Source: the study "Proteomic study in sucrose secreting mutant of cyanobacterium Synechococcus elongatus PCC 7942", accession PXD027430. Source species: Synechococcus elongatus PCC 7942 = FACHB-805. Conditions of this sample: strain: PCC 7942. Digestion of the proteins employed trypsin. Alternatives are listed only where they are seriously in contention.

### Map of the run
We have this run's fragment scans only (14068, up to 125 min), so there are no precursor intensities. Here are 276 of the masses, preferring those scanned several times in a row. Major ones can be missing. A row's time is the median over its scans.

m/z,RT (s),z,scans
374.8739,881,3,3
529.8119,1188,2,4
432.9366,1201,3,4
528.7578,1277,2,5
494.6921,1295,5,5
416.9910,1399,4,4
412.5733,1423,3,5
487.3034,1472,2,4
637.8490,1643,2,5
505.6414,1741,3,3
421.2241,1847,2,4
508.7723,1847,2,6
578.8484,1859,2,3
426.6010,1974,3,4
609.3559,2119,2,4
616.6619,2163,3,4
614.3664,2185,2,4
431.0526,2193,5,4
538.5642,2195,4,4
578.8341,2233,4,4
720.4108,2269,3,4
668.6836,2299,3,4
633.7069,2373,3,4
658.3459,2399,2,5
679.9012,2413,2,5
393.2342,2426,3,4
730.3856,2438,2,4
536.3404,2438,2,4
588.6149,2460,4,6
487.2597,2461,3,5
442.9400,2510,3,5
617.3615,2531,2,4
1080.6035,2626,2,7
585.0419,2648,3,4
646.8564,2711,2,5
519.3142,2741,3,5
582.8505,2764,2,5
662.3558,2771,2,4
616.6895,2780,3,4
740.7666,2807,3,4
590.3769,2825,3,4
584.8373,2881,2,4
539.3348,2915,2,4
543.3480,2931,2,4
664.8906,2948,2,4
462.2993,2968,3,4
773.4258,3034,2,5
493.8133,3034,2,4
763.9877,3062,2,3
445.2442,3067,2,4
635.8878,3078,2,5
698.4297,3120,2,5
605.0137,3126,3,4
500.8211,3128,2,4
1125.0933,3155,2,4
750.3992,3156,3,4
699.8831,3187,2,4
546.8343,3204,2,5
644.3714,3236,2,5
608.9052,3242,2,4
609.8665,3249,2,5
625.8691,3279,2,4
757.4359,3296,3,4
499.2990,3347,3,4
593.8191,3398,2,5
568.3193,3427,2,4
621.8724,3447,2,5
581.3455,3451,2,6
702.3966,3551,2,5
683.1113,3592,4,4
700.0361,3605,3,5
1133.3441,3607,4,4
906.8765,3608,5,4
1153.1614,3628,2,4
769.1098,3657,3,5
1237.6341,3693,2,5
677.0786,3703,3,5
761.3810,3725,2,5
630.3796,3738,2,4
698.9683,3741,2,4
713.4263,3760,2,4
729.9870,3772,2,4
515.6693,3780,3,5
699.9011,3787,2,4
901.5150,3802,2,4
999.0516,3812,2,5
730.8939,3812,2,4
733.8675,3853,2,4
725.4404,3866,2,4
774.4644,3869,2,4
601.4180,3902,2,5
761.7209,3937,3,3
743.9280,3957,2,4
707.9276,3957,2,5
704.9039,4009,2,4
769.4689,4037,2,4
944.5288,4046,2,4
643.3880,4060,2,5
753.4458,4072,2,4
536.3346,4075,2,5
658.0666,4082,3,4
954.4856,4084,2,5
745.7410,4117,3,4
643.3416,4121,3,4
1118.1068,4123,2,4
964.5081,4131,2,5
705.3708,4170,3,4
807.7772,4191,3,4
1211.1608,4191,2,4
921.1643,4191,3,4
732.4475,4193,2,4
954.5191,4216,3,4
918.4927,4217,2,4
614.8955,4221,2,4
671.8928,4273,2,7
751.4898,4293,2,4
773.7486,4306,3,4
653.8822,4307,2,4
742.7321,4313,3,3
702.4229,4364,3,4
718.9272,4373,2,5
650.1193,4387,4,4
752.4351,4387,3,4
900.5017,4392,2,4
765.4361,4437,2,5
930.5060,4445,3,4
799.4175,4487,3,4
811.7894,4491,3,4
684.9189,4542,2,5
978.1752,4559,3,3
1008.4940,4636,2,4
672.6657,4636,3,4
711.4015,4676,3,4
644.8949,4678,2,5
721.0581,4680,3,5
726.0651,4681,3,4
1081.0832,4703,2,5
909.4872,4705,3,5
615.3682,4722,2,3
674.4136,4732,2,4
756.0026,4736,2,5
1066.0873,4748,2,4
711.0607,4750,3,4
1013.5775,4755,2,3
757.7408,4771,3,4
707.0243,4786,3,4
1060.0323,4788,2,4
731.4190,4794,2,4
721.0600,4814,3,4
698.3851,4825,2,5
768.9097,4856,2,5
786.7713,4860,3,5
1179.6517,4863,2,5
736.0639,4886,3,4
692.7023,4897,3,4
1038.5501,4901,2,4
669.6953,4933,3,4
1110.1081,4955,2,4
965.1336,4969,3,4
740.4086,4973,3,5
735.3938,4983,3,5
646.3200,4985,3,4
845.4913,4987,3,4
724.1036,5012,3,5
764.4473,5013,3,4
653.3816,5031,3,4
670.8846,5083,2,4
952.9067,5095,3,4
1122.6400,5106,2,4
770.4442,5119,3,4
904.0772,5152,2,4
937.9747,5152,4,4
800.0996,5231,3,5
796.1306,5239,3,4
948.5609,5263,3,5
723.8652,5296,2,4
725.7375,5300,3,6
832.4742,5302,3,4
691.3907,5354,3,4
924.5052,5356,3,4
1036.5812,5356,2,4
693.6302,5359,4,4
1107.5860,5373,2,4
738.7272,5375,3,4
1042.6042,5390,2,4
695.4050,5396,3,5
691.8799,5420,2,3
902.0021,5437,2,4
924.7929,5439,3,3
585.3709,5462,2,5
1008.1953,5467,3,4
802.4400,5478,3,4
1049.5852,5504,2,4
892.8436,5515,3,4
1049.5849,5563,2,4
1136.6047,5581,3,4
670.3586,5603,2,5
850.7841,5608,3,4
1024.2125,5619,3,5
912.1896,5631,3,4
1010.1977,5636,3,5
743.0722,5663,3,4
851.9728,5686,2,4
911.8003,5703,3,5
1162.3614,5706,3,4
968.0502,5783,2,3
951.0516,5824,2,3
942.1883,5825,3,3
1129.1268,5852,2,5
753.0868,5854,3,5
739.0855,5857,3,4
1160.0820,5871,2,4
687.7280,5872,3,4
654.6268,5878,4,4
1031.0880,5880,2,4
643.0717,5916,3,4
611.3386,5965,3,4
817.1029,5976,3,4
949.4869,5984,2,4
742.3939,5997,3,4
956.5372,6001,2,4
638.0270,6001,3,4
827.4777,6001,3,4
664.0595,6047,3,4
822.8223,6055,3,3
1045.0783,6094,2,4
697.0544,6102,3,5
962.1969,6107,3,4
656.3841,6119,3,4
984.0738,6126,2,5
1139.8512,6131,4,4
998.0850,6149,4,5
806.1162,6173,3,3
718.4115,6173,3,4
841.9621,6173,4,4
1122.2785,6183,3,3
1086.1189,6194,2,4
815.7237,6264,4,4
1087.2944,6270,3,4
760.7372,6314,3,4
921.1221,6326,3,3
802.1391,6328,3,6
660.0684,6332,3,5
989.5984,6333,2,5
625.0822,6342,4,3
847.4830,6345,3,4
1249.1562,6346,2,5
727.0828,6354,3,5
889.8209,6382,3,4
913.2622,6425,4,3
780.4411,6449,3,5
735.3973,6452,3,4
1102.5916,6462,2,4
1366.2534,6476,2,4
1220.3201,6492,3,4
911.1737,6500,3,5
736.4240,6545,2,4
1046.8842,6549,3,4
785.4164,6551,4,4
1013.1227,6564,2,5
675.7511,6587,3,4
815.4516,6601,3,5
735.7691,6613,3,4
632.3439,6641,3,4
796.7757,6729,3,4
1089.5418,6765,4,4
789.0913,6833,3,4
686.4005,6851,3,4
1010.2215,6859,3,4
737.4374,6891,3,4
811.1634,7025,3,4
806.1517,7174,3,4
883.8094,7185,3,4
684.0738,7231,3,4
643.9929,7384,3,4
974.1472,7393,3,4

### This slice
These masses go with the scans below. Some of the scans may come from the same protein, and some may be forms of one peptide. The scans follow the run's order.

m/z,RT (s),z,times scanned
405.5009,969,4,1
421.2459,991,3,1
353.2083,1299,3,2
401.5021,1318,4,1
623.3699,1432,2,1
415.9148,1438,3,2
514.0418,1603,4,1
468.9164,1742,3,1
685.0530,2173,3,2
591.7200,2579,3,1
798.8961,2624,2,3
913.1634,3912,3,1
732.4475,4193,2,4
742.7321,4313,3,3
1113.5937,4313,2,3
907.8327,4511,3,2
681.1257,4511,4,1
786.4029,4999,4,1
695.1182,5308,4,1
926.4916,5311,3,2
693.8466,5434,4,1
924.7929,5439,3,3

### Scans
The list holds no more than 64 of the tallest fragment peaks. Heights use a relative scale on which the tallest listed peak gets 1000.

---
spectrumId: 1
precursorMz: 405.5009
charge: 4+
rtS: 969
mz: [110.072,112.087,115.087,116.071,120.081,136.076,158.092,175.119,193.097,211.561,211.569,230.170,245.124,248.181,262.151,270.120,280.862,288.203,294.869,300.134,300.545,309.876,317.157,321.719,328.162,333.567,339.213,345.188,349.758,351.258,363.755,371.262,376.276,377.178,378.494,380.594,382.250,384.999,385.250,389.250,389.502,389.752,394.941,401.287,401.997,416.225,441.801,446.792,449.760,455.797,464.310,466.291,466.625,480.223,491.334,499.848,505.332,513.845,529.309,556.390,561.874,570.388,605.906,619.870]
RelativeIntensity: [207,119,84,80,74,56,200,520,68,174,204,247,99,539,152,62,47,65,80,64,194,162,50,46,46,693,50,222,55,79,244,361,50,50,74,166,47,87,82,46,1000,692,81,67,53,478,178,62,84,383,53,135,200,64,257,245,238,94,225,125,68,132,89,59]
Peak assignments: imm. R-NH3 at 112.087; y1-NH3 at 158.092; y1 at 175.119; tag ion at 230.170; y2-NH3 at 245.124; y2 at 262.151; b3+++ at 280.862; b4+++ at 309.876; y3-CH4SO at 345.188; b2-NH3++ at 363.755; b6+++ at 380.594; precursor-CH4SO++++ at 389.502; precursor-CH4SO++++ iso1 at 389.752; y4-CH4SO at 416.225; b4-NH3++ at 455.797; b4++ at 464.310; y4 at 480.223; b5-NH3++ at 505.332; b5++ at 513.845; y5-CH4SO at 529.309; b6-NH3++ at 561.874; b6++ at 570.388; b7++ at 605.906
What it could be:
  (tmt)-K(tmt)RPSVLAM(ox)SR (confidence 99%)

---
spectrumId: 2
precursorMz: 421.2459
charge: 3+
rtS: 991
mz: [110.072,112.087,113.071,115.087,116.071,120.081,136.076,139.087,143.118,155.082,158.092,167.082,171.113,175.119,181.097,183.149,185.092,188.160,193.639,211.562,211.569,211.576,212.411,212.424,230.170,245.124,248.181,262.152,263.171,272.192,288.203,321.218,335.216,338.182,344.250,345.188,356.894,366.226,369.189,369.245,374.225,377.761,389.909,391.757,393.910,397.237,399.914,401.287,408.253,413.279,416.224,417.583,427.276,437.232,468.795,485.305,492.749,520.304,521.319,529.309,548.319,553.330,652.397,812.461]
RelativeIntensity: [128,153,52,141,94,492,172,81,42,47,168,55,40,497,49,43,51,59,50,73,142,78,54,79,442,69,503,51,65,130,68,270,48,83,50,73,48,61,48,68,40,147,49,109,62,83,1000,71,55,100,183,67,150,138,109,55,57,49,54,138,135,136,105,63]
Compared with scan 1, the neutral mass is about 357.26 Da lighter. Recurring here: that scan's y1 and y2. Moved by the same mass, divided by the ion's charge: scan 1's b5++ to 335.216 (b4++ here), b6++ to 391.757 (b5++ here), b7++ to 427.276 (b6++ here).
Peak assignments: imm. R-NH3 at 112.087; y1-NH3 at 158.092; y1 at 175.119; b1++ at 193.639; tag ion at 230.170; y2-NH3 at 245.124; y2 at 262.152; b4++ at 335.216; y6-NH3++ at 338.182; y3-CH4SO at 345.188; b5++ at 391.757; precursor-CH4SO+++ at 399.914; y4-CH4SO at 416.224; b6++ at 427.276; y5-CH4SO at 529.309; b3-NH3 at 553.330; b4-NH3 at 652.397; y8-CH4SO at 812.461
What it could be:
  (tmt)-RPSVLAM(ox)SR (confidence 99%)

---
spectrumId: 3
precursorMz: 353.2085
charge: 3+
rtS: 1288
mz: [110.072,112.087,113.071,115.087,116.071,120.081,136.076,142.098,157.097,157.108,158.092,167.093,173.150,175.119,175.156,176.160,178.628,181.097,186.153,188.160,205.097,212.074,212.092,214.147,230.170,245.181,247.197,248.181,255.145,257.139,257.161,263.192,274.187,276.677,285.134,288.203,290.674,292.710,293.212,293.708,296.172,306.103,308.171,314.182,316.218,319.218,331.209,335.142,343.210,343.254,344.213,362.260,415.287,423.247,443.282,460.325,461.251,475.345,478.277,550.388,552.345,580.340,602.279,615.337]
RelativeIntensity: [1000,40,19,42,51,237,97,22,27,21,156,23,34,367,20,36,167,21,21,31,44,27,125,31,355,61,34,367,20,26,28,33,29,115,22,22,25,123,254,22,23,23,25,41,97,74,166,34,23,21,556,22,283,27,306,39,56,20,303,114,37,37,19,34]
Peak assignments: imm. H at 110.072; imm. R-NH3 at 112.087; imm. F at 120.081; GV internal at 157.097; y1-H2O at 157.108; y1-NH3 at 158.092; y1 at 175.119; FG internal at 205.097; tag ion at 230.170; HF-CO internal at 257.139; y2-NH3 at 257.161; y2 at 274.187; HF internal at 285.134; b3++ at 290.674; y5++ at 308.171; y3-NH3 at 314.182; a1 at 316.218; y3 at 331.209; b1 at 344.213; a2 at 415.287; b2 at 443.282; y4-NH3 at 461.251; y4 at 478.277; a3 at 552.345; b3 at 580.340; y5 at 615.337
What it could be:
  (tmt)-NVHFGVR (confidence 99%)

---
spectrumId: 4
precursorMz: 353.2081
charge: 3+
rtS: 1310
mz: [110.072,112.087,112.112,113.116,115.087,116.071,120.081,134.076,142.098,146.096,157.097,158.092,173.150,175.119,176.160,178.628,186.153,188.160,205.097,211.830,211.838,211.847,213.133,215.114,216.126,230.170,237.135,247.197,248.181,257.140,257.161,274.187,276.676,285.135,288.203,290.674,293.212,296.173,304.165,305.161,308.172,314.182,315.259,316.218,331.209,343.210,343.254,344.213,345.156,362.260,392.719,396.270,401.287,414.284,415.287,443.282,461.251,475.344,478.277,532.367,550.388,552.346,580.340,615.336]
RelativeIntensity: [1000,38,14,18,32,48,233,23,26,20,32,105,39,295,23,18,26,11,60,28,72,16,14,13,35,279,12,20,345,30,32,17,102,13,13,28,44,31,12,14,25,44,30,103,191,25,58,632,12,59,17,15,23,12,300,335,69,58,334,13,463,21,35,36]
Same precursor as scan 3 and at about the same time. Shared peaks include scan 3's b3, b3++, y1, y2, y3, y4, y5 and y5++.
Peak assignments: imm. H at 110.072; imm. R-NH3 at 112.087; imm. F at 120.081; GV internal at 157.097; y1-NH3 at 158.092; y1 at 175.119; FG internal at 205.097; tag ion at 230.170; VH internal at 237.135; HF-CO internal at 257.140; y2-NH3 at 257.161; y2 at 274.187; HF internal at 285.135; b3++ at 290.674; FGV internal at 304.165; y5++ at 308.172; y3-NH3 at 314.182; a1 at 316.218; y3 at 331.209; b1 at 344.213; b5++ at 392.719; a2 at 415.287; b2 at 443.282; y4-NH3 at 461.251; y4 at 478.277; a3 at 552.346; b3 at 580.340; y5 at 615.336
What it could be:
  (tmt)-NVHFGVR (confidence 99%)

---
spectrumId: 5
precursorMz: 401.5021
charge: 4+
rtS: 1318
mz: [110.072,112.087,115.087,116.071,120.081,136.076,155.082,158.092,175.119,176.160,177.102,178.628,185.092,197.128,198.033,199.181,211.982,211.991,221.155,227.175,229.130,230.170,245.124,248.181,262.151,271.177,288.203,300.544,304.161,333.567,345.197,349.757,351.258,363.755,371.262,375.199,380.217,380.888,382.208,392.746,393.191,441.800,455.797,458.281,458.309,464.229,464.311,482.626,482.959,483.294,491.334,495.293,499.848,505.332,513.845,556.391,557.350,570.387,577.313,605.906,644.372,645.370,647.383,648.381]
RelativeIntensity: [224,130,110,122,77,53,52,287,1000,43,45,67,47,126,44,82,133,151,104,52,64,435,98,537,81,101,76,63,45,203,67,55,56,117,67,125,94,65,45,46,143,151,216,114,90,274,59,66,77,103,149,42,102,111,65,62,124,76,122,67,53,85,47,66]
Relative to scan 1, the neutral mass is about 16.00 Da lighter. Shared peaks include scan 1's b4++, b5++, b6++, b7++, y1 and y2. Shifted by that mass: scan 1's y4 to 464.229.
Peak assignments: imm. R-NH3 at 112.087; y1-NH3 at 158.092; y1 at 175.119; tag ion at 230.170; y2-NH3 at 245.124; y2 at 262.151; b2-NH3++ at 363.755; y7++ at 382.208; y3 at 393.191; b4-NH3++ at 455.797; y4 at 464.229; b4++ at 464.311; b5-NH3++ at 505.332; b5++ at 513.845; b6++ at 570.387; y5 at 577.313; b7++ at 605.906
What it could be:
  (tmt)-K(tmt)RPSVLAMSR (confidence 99%)

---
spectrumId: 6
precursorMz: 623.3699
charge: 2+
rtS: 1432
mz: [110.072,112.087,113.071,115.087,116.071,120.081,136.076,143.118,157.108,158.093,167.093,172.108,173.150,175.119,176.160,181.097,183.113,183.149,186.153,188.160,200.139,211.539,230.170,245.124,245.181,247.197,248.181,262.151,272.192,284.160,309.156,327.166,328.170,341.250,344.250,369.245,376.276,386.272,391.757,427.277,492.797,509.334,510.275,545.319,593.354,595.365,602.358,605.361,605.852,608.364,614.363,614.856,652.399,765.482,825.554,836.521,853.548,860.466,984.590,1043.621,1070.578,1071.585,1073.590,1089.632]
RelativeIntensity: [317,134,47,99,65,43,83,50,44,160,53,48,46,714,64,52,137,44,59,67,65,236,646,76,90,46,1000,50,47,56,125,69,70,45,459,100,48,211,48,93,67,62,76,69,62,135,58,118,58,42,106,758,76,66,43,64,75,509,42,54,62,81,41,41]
Relative to scan 2, this peptide measures about 15.99 Da lighter. Shared peaks include scan 2's b5++, b6++, y1 and y2.
Peak assignments: imm. R-NH3 at 112.087; y1-H2O at 157.108; y1-NH3 at 158.093; y1 at 175.119; tag ion at 230.170; y2-NH3 at 245.124; y2 at 262.151; PSV internal at 284.160; b1 at 386.272; b5++ at 391.757; b6++ at 427.277; b7++ at 492.797; precursor-H2O++ at 614.363; precursor-NH3++ at 614.856; b4-NH3 at 652.399; b5-NH3 at 765.482; a6 at 825.554; b6-NH3 at 836.521; b6 at 853.548; y8 at 860.466; b7 at 984.590
What it could be:
  (tmt)-RPSVLAMSR (confidence 99%)

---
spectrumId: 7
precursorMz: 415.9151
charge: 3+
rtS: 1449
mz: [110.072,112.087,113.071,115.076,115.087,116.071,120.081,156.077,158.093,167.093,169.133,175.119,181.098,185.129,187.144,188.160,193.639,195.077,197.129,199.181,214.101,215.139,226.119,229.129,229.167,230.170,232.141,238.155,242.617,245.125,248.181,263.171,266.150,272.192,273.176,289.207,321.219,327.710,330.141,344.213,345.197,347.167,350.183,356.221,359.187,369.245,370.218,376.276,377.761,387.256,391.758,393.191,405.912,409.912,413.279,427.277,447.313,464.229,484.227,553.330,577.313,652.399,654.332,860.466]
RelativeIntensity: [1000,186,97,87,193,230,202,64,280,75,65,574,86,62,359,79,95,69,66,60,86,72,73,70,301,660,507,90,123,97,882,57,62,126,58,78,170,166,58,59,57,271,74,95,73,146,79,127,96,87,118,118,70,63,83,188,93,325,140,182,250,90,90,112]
The same neutral mass as scan 6, in a different charge state and at about the same time. Recurring here: that scan's b5++, b6++, y1 and y8.
Peak assignments: imm. R-NH3 at 112.087; y1-NH3 at 158.093; y1 at 175.119; b1++ at 193.639; tag ion at 230.170; y2-NH3 at 245.125; b5++ at 391.758; y3 at 393.191; precursor-H2O+++ at 409.912; b6++ at 427.277; y4 at 464.229; b3-NH3 at 553.330; y5 at 577.313; b4-NH3 at 652.399; y8 at 860.466
What it could be:
  (tmt)-RPSVLAMSR (confidence 99%)

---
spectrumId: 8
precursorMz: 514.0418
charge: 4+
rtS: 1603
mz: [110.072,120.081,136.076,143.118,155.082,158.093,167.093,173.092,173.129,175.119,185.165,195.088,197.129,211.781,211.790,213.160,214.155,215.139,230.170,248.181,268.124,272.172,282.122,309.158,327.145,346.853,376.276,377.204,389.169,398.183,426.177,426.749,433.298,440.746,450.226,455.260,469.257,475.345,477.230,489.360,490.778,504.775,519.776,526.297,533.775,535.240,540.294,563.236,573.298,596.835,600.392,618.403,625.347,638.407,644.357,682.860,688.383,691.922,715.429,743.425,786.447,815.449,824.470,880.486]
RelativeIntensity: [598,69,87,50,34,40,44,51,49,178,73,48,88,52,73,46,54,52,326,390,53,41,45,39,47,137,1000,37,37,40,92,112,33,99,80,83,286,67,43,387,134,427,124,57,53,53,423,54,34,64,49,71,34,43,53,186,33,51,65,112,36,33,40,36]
Peak assignments: imm. H at 110.072; TA-H2O internal at 155.082; HG-CO internal at 167.093; TA internal at 173.092; HG internal at 195.088; tag ion at 230.170; y1 at 376.276; b7++ at 440.746; b8++ at 469.257; y2 at 489.360; b9++ at 504.775; b10++ at 540.294; b11++ at 596.835; y3-H2O at 600.392; y3 at 618.403; b12++ at 625.347; b5 at 644.357; b13++ at 682.860; a6 at 715.429; b6 at 743.425; b7 at 880.486
What it could be:
  (tmt)-ANTAGVHGAALGDAEIK(tmt) (confidence 99%)

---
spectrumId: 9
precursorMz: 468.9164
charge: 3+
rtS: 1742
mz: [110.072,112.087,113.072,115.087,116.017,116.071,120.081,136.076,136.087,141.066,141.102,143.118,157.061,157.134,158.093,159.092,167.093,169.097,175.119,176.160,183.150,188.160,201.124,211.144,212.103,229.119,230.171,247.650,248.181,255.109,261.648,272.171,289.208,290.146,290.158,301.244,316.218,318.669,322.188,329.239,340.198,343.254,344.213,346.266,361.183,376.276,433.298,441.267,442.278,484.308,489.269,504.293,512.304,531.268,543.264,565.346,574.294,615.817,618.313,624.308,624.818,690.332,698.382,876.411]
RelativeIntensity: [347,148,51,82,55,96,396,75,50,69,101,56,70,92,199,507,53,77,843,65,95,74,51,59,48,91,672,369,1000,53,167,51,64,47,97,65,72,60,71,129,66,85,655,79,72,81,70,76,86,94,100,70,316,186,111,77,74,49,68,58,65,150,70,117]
Peak assignments: imm. R-NH3 at 112.087; imm. F at 120.081; PA-CO internal at 141.102; y1-NH3 at 158.093; imm. W at 159.092; PA internal at 169.097; y1 at 175.119; tag ion at 230.171; y2 at 290.146; a1 at 316.218; b1 at 344.213; b2 at 441.267; a3 at 484.308; b3 at 512.304; y8++ at 531.268; y4-NH3 at 543.264; b8++ at 615.817; y5-NH3 at 690.332; b4 at 698.382; y6-NH3 at 876.411
What it could be:
  (tmt)-NPAWFNRDR (confidence 99%)

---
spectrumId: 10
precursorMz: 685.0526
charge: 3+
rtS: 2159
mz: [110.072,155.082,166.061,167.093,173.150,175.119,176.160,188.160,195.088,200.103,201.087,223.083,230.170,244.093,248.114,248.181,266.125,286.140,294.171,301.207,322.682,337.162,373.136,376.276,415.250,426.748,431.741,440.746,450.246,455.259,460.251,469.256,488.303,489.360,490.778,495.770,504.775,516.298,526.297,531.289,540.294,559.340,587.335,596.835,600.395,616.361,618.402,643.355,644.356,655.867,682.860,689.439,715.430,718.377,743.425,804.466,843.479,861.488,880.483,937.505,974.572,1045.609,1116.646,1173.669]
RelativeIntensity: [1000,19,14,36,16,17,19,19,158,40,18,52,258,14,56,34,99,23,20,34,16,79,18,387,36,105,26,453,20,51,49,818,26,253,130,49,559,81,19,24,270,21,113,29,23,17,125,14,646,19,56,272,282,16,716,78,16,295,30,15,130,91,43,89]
Same neutral mass as scan 8, at another charge, but 9 min later. Shared peaks include that scan's b8++, b9++, b10++, b11++, b13++, y1, y2 and y3.
Peak assignments: imm. H at 110.072; HG-CO internal at 167.093; HG internal at 195.088; GAA internal at 200.103; AE internal at 201.087; tag ion at 230.170; GDA internal at 244.093; HGA internal at 266.125; LGD internal at 286.140; b1 at 301.207; HGAA internal at 337.162; GDAE internal at 373.136; y1 at 376.276; b2 at 415.250; b7-H2O++ at 431.741; b7++ at 440.746; b8-H2O++ at 460.251; b8++ at 469.256; a3 at 488.303; y2 at 489.360; b9-H2O++ at 495.770; b9++ at 504.775; b3 at 516.298; b10-H2O++ at 531.289; b10++ at 540.294; a4 at 559.340; b4 at 587.335; b11++ at 596.835; y3-H2O at 600.395; a5 at 616.361; y3 at 618.402; b5 at 644.356; y11++ at 655.867; b13++ at 682.860; y4 at 689.439; a6 at 715.430; b14++ at 718.377; b6 at 743.425; y5 at 804.466; y6-H2O at 843.479; y6 at 861.488; b7 at 880.483; b8 at 937.505; y7 at 974.572; y8 at 1045.609; y9 at 1116.646; y10 at 1173.669
What it could be:
  (tmt)-ANTAGVHGAALGDAEIK(tmt) (confidence 99%)

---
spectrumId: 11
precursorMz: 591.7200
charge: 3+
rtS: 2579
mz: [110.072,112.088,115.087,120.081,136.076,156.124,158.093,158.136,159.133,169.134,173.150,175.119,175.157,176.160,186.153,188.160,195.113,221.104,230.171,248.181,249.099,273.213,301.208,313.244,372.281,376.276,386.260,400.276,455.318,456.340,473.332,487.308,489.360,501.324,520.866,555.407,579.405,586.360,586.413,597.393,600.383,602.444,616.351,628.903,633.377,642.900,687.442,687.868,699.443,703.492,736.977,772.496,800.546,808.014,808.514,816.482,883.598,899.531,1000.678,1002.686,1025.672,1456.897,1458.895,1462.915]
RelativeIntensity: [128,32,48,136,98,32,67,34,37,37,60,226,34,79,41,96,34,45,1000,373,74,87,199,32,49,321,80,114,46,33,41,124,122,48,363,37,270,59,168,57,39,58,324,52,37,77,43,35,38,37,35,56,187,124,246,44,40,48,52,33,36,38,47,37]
Peak assignments: tag ion at 230.171; a1 at 273.213; b1 at 301.208; a2 at 372.281; y1 at 376.276; b2 at 400.276; a3 at 473.332; b5++ at 487.308; y2 at 489.360; b3 at 501.324; y6++ at 579.405; b7++ at 586.360; y3 at 602.444; b4 at 616.351; b8++ at 642.900; y8++ at 687.442; b9++ at 699.443; y4 at 703.492; y9++ at 736.977; y5 at 800.546
What it could be:
  (tmt)-AVTDK(tmt)PTLIK(tmt) (confidence 99%)

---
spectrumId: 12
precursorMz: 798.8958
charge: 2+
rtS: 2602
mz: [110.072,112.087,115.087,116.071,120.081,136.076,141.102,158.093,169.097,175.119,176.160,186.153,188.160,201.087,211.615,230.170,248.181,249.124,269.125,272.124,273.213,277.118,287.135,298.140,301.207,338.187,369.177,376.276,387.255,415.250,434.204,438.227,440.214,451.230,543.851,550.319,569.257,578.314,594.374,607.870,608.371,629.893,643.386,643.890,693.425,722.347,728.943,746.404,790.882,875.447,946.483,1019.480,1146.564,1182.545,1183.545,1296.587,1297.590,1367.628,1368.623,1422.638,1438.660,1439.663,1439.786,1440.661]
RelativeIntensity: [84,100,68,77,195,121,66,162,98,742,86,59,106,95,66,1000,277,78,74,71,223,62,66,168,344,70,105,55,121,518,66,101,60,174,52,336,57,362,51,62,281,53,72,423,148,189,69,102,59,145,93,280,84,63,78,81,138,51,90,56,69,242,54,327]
Peak assignments: imm. R-NH3 at 112.087; imm. F at 120.081; imm. Y at 136.076; PA-CO internal at 141.102; y1-NH3 at 158.093; PA internal at 169.097; y1 at 175.119; AE internal at 201.087; tag ion at 230.170; EF-CO internal at 249.124; AEA internal at 272.124; a1 at 273.213; EF internal at 277.118; y2-NH3 at 287.135; PAE internal at 298.140; b1 at 301.207; PAEA internal at 369.177; a2 at 387.255; b2 at 415.250; y3-NH3 at 434.204; PAEAA internal at 440.214; y3 at 451.230; a3 at 550.319; PAEAAE internal at 569.257; b3 at 578.314; y6 at 722.347; b5 at 746.404; b6 at 875.447; b7 at 946.483; y9 at 1019.480; b9 at 1146.564; y10 at 1182.545; y10 iso1 at 1183.545; y11 at 1296.587
What it could be:
  (tmt)-ANYPAEAAEFER (confidence 99%)

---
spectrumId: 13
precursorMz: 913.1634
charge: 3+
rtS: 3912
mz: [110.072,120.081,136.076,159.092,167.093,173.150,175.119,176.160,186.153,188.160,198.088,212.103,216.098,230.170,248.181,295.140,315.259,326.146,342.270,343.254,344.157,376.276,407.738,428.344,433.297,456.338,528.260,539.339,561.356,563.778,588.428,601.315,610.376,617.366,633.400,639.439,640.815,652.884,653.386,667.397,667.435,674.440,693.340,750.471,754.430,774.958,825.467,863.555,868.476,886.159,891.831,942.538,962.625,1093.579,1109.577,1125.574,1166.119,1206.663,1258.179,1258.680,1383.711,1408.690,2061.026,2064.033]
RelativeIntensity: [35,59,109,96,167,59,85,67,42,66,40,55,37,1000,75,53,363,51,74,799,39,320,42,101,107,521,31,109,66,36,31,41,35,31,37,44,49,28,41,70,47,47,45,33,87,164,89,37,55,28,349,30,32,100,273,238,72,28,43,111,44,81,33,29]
Peak assignments: imm. F at 120.081; imm. Y at 136.076; ASG-H2O internal at 198.088; PN internal at 212.103; ASG internal at 216.098; tag ion at 230.170; a1 at 315.259; b1 at 343.254; y1 at 376.276; a2 at 428.344; b2 at 456.338; y2 at 539.339; y3 at 610.376; a4 at 639.439; y4 at 667.397; b4 at 667.435; b5-CH4SO at 750.471; y5 at 754.430; y6 at 825.467; b6-CH4SO at 863.555; precursor-CH4SO+++ at 891.831; b7-CH4SO at 962.625; y9 at 1125.574; y12 at 1408.690
What it could be:
  (tmt)-IIPNM(ox)LVFRPADGNEASGAYK(tmt) (confidence 99%)

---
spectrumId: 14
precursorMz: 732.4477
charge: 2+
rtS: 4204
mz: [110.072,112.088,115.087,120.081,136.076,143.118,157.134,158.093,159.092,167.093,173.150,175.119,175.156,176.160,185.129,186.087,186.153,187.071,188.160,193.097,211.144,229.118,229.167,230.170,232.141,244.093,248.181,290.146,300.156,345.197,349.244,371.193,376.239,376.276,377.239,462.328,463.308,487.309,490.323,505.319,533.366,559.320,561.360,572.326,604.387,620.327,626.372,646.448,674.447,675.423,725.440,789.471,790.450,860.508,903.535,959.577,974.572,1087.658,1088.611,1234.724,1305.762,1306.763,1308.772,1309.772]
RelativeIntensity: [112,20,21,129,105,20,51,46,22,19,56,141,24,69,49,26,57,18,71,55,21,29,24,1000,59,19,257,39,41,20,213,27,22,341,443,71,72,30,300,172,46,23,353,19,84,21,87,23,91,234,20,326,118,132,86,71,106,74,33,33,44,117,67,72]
Peak assignments: imm. F at 120.081; LA-CO internal at 157.134; LA internal at 185.129; DA internal at 187.071; ID internal at 229.118; tag ion at 230.170; AID internal at 300.156; a1 at 349.244; AIDA internal at 371.193; y1 at 376.276; b1 at 377.239; a2 at 462.328; y2-H2O at 487.309; b2 at 490.323; y2 at 505.319; a3 at 533.366; b3 at 561.360; y3 at 604.387; a4 at 646.448; b4 at 674.447; y4 at 675.423; b5 at 789.471; y5 at 790.450; b6 at 860.508; y6 at 903.535; b7 at 959.577; y7 at 974.572; y8 at 1087.658; b8 at 1088.611
What it could be:
  (tmt)-FLAIDAVEK(tmt) (confidence 99%)

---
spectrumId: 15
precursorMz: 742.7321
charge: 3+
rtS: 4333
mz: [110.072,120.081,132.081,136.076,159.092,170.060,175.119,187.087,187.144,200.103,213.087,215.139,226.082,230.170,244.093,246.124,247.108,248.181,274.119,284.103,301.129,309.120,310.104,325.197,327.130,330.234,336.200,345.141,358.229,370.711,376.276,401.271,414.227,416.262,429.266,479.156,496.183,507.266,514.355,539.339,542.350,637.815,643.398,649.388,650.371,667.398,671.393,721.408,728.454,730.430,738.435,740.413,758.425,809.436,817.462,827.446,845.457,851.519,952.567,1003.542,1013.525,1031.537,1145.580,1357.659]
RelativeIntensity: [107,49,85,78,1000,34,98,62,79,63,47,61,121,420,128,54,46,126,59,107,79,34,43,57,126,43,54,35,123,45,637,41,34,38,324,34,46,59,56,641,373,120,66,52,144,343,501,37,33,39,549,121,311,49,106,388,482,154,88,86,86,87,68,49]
Peak assignments: imm. Y at 136.076; imm. W at 159.092; TL-CO internal at 187.144; AQ internal at 200.103; TL internal at 215.139; NE-H2O internal at 226.082; tag ion at 230.170; NE internal at 244.093; SW-CO internal at 246.124; SW internal at 274.119; WN internal at 301.129; NET-H2O internal at 327.130; a2 at 330.234; NET internal at 345.141; b2 at 358.229; y1 at 376.276; a3 at 401.271; b3 at 429.266; a4 at 514.355; y2 at 539.339; b4 at 542.350; a5 at 643.398; y3-H2O at 649.388; y3-NH3 at 650.371; y3 at 667.398; b5 at 671.393; y4-NH3 at 721.408; a6 at 730.430; y4 at 738.435; b6-H2O at 740.413; b6 at 758.425; a7 at 817.462; b7-H2O at 827.446; b7 at 845.457; y5 at 851.519; y6 at 952.567; a8 at 1003.542; b8-H2O at 1013.525; b8 at 1031.537; b9 at 1145.580; b11-H2O at 1357.659
What it could be:
  (tmt)-GAALESSWNETLAQYK(tmt) (confidence 99%)

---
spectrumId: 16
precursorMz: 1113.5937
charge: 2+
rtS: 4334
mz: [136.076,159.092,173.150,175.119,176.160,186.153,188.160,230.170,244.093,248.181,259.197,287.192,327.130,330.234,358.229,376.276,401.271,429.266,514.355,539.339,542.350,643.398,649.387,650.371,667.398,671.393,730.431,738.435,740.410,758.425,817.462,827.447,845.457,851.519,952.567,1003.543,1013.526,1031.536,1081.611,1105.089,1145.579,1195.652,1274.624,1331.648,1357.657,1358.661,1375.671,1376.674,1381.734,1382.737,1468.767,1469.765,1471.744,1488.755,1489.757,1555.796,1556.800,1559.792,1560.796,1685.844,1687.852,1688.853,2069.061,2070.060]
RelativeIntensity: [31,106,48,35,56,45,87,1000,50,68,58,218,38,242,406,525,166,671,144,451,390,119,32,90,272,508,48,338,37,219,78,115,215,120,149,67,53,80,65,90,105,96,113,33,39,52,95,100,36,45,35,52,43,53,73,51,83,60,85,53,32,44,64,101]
Same neutral mass as scan 15, in a different charge state and at about the same time. The peaks in common include scan 15's b8, b9, y1, y2, y3, y4, y5 and y6.
Peak assignments: imm. Y at 136.076; imm. W at 159.092; tag ion at 230.170; NE internal at 244.093; a1 at 259.197; b1 at 287.192; a2 at 330.234; b2 at 358.229; y1 at 376.276; a3 at 401.271; b3 at 429.266; a4 at 514.355; y2 at 539.339; b4 at 542.350; a5 at 643.398; y3-H2O at 649.387; y3-NH3 at 650.371; y3 at 667.398; b5 at 671.393; a6 at 730.431; y4 at 738.435; b6-H2O at 740.410; b6 at 758.425; a7 at 817.462; b7-H2O at 827.447; b7 at 845.457; y5 at 851.519; y6 at 952.567; a8 at 1003.543; b8-H2O at 1013.526; b8 at 1031.536; y7 at 1081.611; precursor-NH3++ at 1105.089; b9 at 1145.579; y8 at 1195.652; b10 at 1274.624; b11-H2O at 1357.657; b11-H2O iso1 at 1358.661; b11 at 1375.671; b11 iso1 at 1376.674; y9 at 1381.734; y9 iso1 at 1382.737; y10 at 1468.767; y10 iso1 at 1469.765; b12 at 1488.755; b12 iso1 at 1489.757; y11 at 1555.796; y11 iso1 at 1556.800; b13 at 1559.792; b13 iso1 at 1560.796; b14 at 1687.852; b14 iso1 at 1688.853
What it could be:
  (tmt)-GAALESSWNETLAQYK(tmt) (confidence 99%)

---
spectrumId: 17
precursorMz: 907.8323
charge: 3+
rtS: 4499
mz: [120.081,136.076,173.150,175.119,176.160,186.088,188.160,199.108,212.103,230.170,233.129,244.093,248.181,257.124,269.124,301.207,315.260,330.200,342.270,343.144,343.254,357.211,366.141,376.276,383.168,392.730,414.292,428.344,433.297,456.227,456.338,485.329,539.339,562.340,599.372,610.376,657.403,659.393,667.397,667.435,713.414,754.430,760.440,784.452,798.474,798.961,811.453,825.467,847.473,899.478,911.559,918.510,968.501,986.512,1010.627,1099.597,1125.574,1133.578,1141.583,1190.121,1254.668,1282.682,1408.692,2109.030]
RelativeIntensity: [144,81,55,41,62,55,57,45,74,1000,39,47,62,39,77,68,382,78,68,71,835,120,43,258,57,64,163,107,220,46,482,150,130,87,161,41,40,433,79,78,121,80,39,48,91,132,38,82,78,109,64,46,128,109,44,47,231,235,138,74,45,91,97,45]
Compared with scan 13, the neutral mass is about 15.99 Da lighter. Recurring here: scan 13's y1, y2, y3, y4, y5, y6, y9 and y12.
Peak assignments: imm. F at 120.081; imm. Y at 136.076; PN internal at 212.103; tag ion at 230.170; NE internal at 244.093; a1 at 315.260; PNM internal at 343.144; b1 at 343.254; y1 at 376.276; a2 at 428.344; IPNM internal at 456.227; b2 at 456.338; y2 at 539.339; y3 at 610.376; b9++ at 657.403; y4 at 667.397; b4 at 667.435; y5 at 754.430; b5 at 798.474; b12++ at 798.961; y6 at 825.467; b6 at 911.559; b7 at 1010.627; y9 at 1125.574; y19++ at 1133.578; y20++ at 1190.121; y12 at 1408.692
What it could be:
  (tmt)-IIPNMLVFRPADGNEASGAYK(tmt) (confidence 99%)

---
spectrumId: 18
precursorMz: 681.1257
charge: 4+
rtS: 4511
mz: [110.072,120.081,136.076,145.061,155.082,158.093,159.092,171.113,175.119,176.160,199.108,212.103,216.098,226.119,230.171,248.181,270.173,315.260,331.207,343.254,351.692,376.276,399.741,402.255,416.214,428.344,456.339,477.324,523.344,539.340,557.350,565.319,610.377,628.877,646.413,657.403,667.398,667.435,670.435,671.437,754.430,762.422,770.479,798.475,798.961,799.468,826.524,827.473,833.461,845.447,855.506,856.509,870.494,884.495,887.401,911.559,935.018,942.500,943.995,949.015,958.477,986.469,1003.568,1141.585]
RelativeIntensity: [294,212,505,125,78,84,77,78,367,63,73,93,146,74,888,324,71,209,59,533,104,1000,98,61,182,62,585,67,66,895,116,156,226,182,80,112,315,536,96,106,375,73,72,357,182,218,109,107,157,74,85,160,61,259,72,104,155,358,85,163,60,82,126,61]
The same neutral mass as scan 17, in a different charge state and at about the same time. The peaks in common include scan 17's b6, b9++, b12++, y1, y2, y3, y4 and y5.
Peak assignments: imm. F at 120.081; imm. Y at 136.076; SG internal at 145.061; PN internal at 212.103; ASG internal at 216.098; tag ion at 230.171; y2++ at 270.173; a1 at 315.260; b1 at 343.254; y1 at 376.276; a2 at 428.344; b2 at 456.339; y2 at 539.340; y3 at 610.377; b9++ at 657.403; y4 at 667.398; b4 at 667.435; y5 at 754.430; a5 at 770.479; b5 at 798.475; b12++ at 798.961; b12++ iso1 at 799.468; b13++ at 827.473; b14++ at 884.495; b6 at 911.559; b15++ at 949.015
What it could be:
  (tmt)-IIPNMLVFRPADGNEASGAYK(tmt) (confidence 99%)

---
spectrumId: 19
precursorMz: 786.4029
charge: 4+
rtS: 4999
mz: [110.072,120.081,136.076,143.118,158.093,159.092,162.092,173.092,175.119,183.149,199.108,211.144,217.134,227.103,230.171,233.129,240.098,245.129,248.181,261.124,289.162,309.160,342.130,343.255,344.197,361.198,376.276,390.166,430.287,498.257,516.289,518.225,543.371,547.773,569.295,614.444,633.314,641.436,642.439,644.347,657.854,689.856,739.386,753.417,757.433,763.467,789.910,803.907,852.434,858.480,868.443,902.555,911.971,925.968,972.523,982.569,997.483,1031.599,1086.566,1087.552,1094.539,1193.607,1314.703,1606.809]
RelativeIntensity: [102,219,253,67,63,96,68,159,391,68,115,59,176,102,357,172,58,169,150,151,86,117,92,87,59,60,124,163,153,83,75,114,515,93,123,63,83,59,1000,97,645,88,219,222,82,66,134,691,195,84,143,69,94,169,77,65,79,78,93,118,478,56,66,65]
Peak assignments: imm. H at 110.072; imm. F at 120.081; imm. Y at 136.076; y1-NH3 at 158.093; imm. W at 159.092; y1 at 175.119; EP-CO internal at 199.108; PF-CO internal at 217.134; EP internal at 227.103; tag ion at 230.171; PF internal at 245.129; PED internal at 342.130; b1 at 343.255; PFV internal at 344.197; y2 at 361.198; YEP internal at 390.166; y3 at 498.257; y9++ at 547.773; y4 at 569.295; b9++ at 657.854; b10++ at 739.386; y6 at 753.417; b11++ at 803.907; b12++ at 852.434; y7 at 868.443; b13++ at 925.968; y8 at 997.483; y9 at 1094.539; y10 at 1193.607; b9 at 1314.703; b11 at 1606.809
What it could be:
  (tmt)-LTRENLGWDYEPFVVPEDALAHWR (confidence 99%)

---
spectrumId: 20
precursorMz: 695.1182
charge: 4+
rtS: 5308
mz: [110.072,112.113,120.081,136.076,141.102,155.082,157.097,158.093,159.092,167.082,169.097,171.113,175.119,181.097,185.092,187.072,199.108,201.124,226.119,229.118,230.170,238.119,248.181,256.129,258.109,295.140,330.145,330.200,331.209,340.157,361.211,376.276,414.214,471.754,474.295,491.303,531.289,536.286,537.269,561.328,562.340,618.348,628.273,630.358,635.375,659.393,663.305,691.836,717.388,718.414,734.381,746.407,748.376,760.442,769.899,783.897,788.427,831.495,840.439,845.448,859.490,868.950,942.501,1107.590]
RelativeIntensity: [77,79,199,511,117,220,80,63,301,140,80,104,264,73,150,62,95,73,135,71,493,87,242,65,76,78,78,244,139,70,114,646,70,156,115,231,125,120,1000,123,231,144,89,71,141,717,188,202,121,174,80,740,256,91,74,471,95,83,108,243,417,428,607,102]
Peak assignments: imm. Y at 136.076; imm. W at 159.092; tag ion at 230.170; PTG-H2O internal at 238.119; PTG internal at 256.129; ADA internal at 258.109; y4++ at 330.200; b1 at 361.211; y1 at 376.276; b2 at 474.295; y2 at 491.303; b3 at 561.328; y3 at 562.340; b4 at 618.348; PTGWAD internal at 628.273; y4 at 659.393; a5 at 718.414; b5 at 746.407; y5 at 760.442; a6 at 831.495; b6 at 859.490; y8 at 1107.590
What it could be:
  (tmt)-MLSGQLPTGWADALPSYTPADK(tmt) (confidence 99%)

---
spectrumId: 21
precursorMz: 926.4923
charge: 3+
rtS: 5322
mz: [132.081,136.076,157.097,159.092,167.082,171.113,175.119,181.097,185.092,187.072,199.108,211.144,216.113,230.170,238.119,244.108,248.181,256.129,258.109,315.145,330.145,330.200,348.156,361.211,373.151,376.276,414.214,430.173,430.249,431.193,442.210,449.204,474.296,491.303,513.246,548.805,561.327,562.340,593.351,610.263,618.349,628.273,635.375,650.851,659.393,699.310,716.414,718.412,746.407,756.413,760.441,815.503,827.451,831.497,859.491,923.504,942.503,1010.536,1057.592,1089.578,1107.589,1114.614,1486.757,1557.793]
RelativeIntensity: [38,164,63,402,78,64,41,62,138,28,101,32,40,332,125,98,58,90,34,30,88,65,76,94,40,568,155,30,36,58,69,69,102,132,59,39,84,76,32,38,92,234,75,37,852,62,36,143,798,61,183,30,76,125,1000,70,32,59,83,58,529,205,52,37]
The same neutral mass as scan 20, at another charge and at about the same time. The peaks in common include scan 20's b6, y1, y2, y3, y4, y4++, y5 and y8.
Peak assignments: imm. Y at 136.076; PS-CO internal at 157.097; imm. W at 159.092; PS-H2O internal at 167.082; PT-CO internal at 171.113; PT-H2O internal at 181.097; PS internal at 185.092; AD internal at 187.072; PT internal at 199.108; LP internal at 211.144; GW-CO internal at 216.113; tag ion at 230.170; PTG-H2O internal at 238.119; GW internal at 244.108; PTG internal at 256.129; ADA internal at 258.109; GWA internal at 315.145; PSY-H2O internal at 330.145; y4++ at 330.200; PSY internal at 348.156; b1 at 361.211; WAD internal at 373.151; y1 at 376.276; GWAD internal at 430.173; PTGW internal at 442.210; PSYT internal at 449.204; b2 at 474.296; y2 at 491.303; PTGWA internal at 513.246; b3 at 561.327; y3 at 562.340; b4 at 618.349; PTGWAD internal at 628.273; y4 at 659.393; a5 at 718.412; b5 at 746.407; y5 at 760.441; a6 at 831.497; b6 at 859.491; y6 at 923.504; y7 at 1010.536; b8 at 1057.592; y8-H2O at 1089.578; y8 at 1107.589; b9 at 1114.614; b12 at 1486.757; b13 at 1557.793
What it could be:
  (tmt)-MLSGQLPTGWADALPSYTPADK(tmt) (confidence 99%)

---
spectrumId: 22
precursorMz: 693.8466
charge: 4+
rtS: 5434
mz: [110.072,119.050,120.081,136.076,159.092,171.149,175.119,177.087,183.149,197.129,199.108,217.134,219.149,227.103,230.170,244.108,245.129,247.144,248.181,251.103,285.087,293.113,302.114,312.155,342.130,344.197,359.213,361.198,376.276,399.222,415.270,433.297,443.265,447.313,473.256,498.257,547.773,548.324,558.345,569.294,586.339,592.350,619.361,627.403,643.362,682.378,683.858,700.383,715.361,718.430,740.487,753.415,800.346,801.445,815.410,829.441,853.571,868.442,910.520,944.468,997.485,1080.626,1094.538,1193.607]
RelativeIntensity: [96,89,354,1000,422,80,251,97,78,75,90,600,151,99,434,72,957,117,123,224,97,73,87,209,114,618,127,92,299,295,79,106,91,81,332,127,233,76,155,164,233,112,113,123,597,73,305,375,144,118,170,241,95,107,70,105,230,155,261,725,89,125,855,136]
Compared with scan 19, the neutral mass is about 370.23 Da lighter. Recurring here: that scan's y3, y4, y6, y7, y8, y9, y9++ and y10. Shifted by that mass: scan 19's b9 to 944.468 (b6 here).
Peak assignments: imm. H at 110.072; imm. F at 120.081; imm. Y at 136.076; imm. W at 159.092; y1 at 175.119; VP internal at 197.129; EP-CO internal at 199.108; PF-CO internal at 217.134; FV-CO internal at 219.149; EP internal at 227.103; tag ion at 230.170; GW internal at 244.108; PF internal at 245.129; FV internal at 247.144; YE internal at 293.113; WD internal at 302.114; PED internal at 342.130; PFV internal at 344.197; b1 at 359.213; y2 at 361.198; PFVV internal at 443.265; b2 at 473.256; y3 at 498.257; y9++ at 547.773; a3 at 558.345; y4 at 569.294; b3 at 586.339; b4 at 643.362; y5 at 682.378; y6 at 753.415; a5 at 801.445; b5 at 829.441; y7 at 868.442; b6 at 944.468; y8 at 997.485; y9 at 1094.538; y10 at 1193.607
What it could be:
  (tmt)-ENLGWDYEPFVVPEDALAHWR (confidence 99%)

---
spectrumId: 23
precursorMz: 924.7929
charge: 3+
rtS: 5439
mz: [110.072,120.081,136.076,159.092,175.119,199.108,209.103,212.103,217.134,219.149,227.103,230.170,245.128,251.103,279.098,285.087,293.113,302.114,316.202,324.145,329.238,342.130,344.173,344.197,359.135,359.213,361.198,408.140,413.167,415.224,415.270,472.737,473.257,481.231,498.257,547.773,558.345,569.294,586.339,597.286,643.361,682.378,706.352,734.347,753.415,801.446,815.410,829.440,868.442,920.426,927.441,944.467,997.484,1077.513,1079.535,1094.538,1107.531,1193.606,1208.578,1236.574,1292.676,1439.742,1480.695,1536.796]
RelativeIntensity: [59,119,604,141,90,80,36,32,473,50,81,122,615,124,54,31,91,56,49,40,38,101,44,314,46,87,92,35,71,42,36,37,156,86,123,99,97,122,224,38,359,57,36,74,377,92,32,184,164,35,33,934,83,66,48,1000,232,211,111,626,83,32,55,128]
Same neutral mass as scan 22, at another charge and at about the same time. The peaks in common include that scan's y4, y5, y6, y7, y8, y9, y9++ and y10.
Peak assignments: imm. H at 110.072; imm. F at 120.081; imm. Y at 136.076; imm. W at 159.092; y1 at 175.119; EP-CO internal at 199.108; AH internal at 209.103; PF-CO internal at 217.134; EP internal at 227.103; tag ion at 230.170; PF internal at 245.128; DY-CO internal at 251.103; DY internal at 279.098; YE internal at 293.113; WD internal at 302.114; HW internal at 324.145; PED internal at 342.130; y2-NH3 at 344.173; PFV internal at 344.197; GWD internal at 359.135; b1 at 359.213; y2 at 361.198; DYE internal at 408.140; PEDA internal at 413.167; b2 at 473.257; y3-NH3 at 481.231; y3 at 498.257; y9++ at 547.773; a3 at 558.345; y4 at 569.294; b3 at 586.339; PEDALA internal at 597.286; b4 at 643.361; y5 at 682.378; y6 at 753.415; a5 at 801.446; b5 at 829.440; y7 at 868.442; b6-NH3 at 927.441; b6 at 944.467; y8 at 997.484; y9-NH3 at 1077.513; a7 at 1079.535; y9 at 1094.538; b7 at 1107.531; y10 at 1193.606; a8 at 1208.578; b8 at 1236.574; y11 at 1292.676; y12 at 1439.742; b10 at 1480.695; y13 at 1536.796
What it could be:
  (tmt)-ENLGWDYEPFVVPEDALAHWR (confidence 99%)

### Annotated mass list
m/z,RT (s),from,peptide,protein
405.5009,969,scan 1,(tmt)-K(tmt)RPSVLAM(ox)SR,Transketolase (Q31QU9)
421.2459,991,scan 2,(tmt)-RPSVLAM(ox)SR,Transketolase (Q31QU9)
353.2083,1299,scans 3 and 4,(tmt)-NVHFGVR,Transketolase (Q31QU9)
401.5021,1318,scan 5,(tmt)-K(tmt)RPSVLAMSR,Transketolase (Q31QU9)
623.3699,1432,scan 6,(tmt)-RPSVLAMSR,Transketolase (Q31QU9)
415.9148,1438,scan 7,(tmt)-RPSVLAMSR,Transketolase (Q31QU9)
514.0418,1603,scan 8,(tmt)-ANTAGVHGAALGDAEIK(tmt),Transketolase (Q31QU9)
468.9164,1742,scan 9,(tmt)-NPAWFNRDR,Transketolase (Q31QU9)
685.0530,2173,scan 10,(tmt)-ANTAGVHGAALGDAEIK(tmt),Transketolase (Q31QU9)
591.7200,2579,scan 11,(tmt)-AVTDK(tmt)PTLIK(tmt),Transketolase (Q31QU9)
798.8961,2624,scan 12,(tmt)-ANYPAEAAEFER,Transketolase (Q31QU9)
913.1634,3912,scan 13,(tmt)-IIPNM(ox)LVFRPADGNEASGAYK(tmt),Transketolase (Q31QU9)
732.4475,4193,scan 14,(tmt)-FLAIDAVEK(tmt),Transketolase (Q31QU9)
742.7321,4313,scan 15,(tmt)-GAALESSWNETLAQYK(tmt),Transketolase (Q31QU9)
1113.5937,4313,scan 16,(tmt)-GAALESSWNETLAQYK(tmt),Transketolase (Q31QU9)
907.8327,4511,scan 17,(tmt)-IIPNMLVFRPADGNEASGAYK(tmt),Transketolase (Q31QU9)
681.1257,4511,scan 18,(tmt)-IIPNMLVFRPADGNEASGAYK(tmt),Transketolase (Q31QU9)
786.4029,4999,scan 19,(tmt)-LTRENLGWDYEPFVVPEDALAHWR,Transketolase (Q31QU9)
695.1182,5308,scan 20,(tmt)-MLSGQLPTGWADALPSYTPADK(tmt),Transketolase (Q31QU9)
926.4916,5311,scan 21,(tmt)-MLSGQLPTGWADALPSYTPADK(tmt),Transketolase (Q31QU9)
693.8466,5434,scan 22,(tmt)-ENLGWDYEPFVVPEDALAHWR,Transketolase (Q31QU9)
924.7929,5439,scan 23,(tmt)-ENLGWDYEPFVVPEDALAHWR,Transketolase (Q31QU9)

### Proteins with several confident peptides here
- Scans 1, 2, 3, 4, 5, 6, 7, 8, 9, 10, 11, 12, 13, 14, 15, 16, 17, 18, 19, 20, 21, 22 and 23: 13 peptides of Transketolase (Synpcc7942_0538, Q31QU9). These scans cover residues 18-26, 56-64, 240-249, 262-302, 308-357, 409-415, 490-510 and 517-526 of its 668 residues.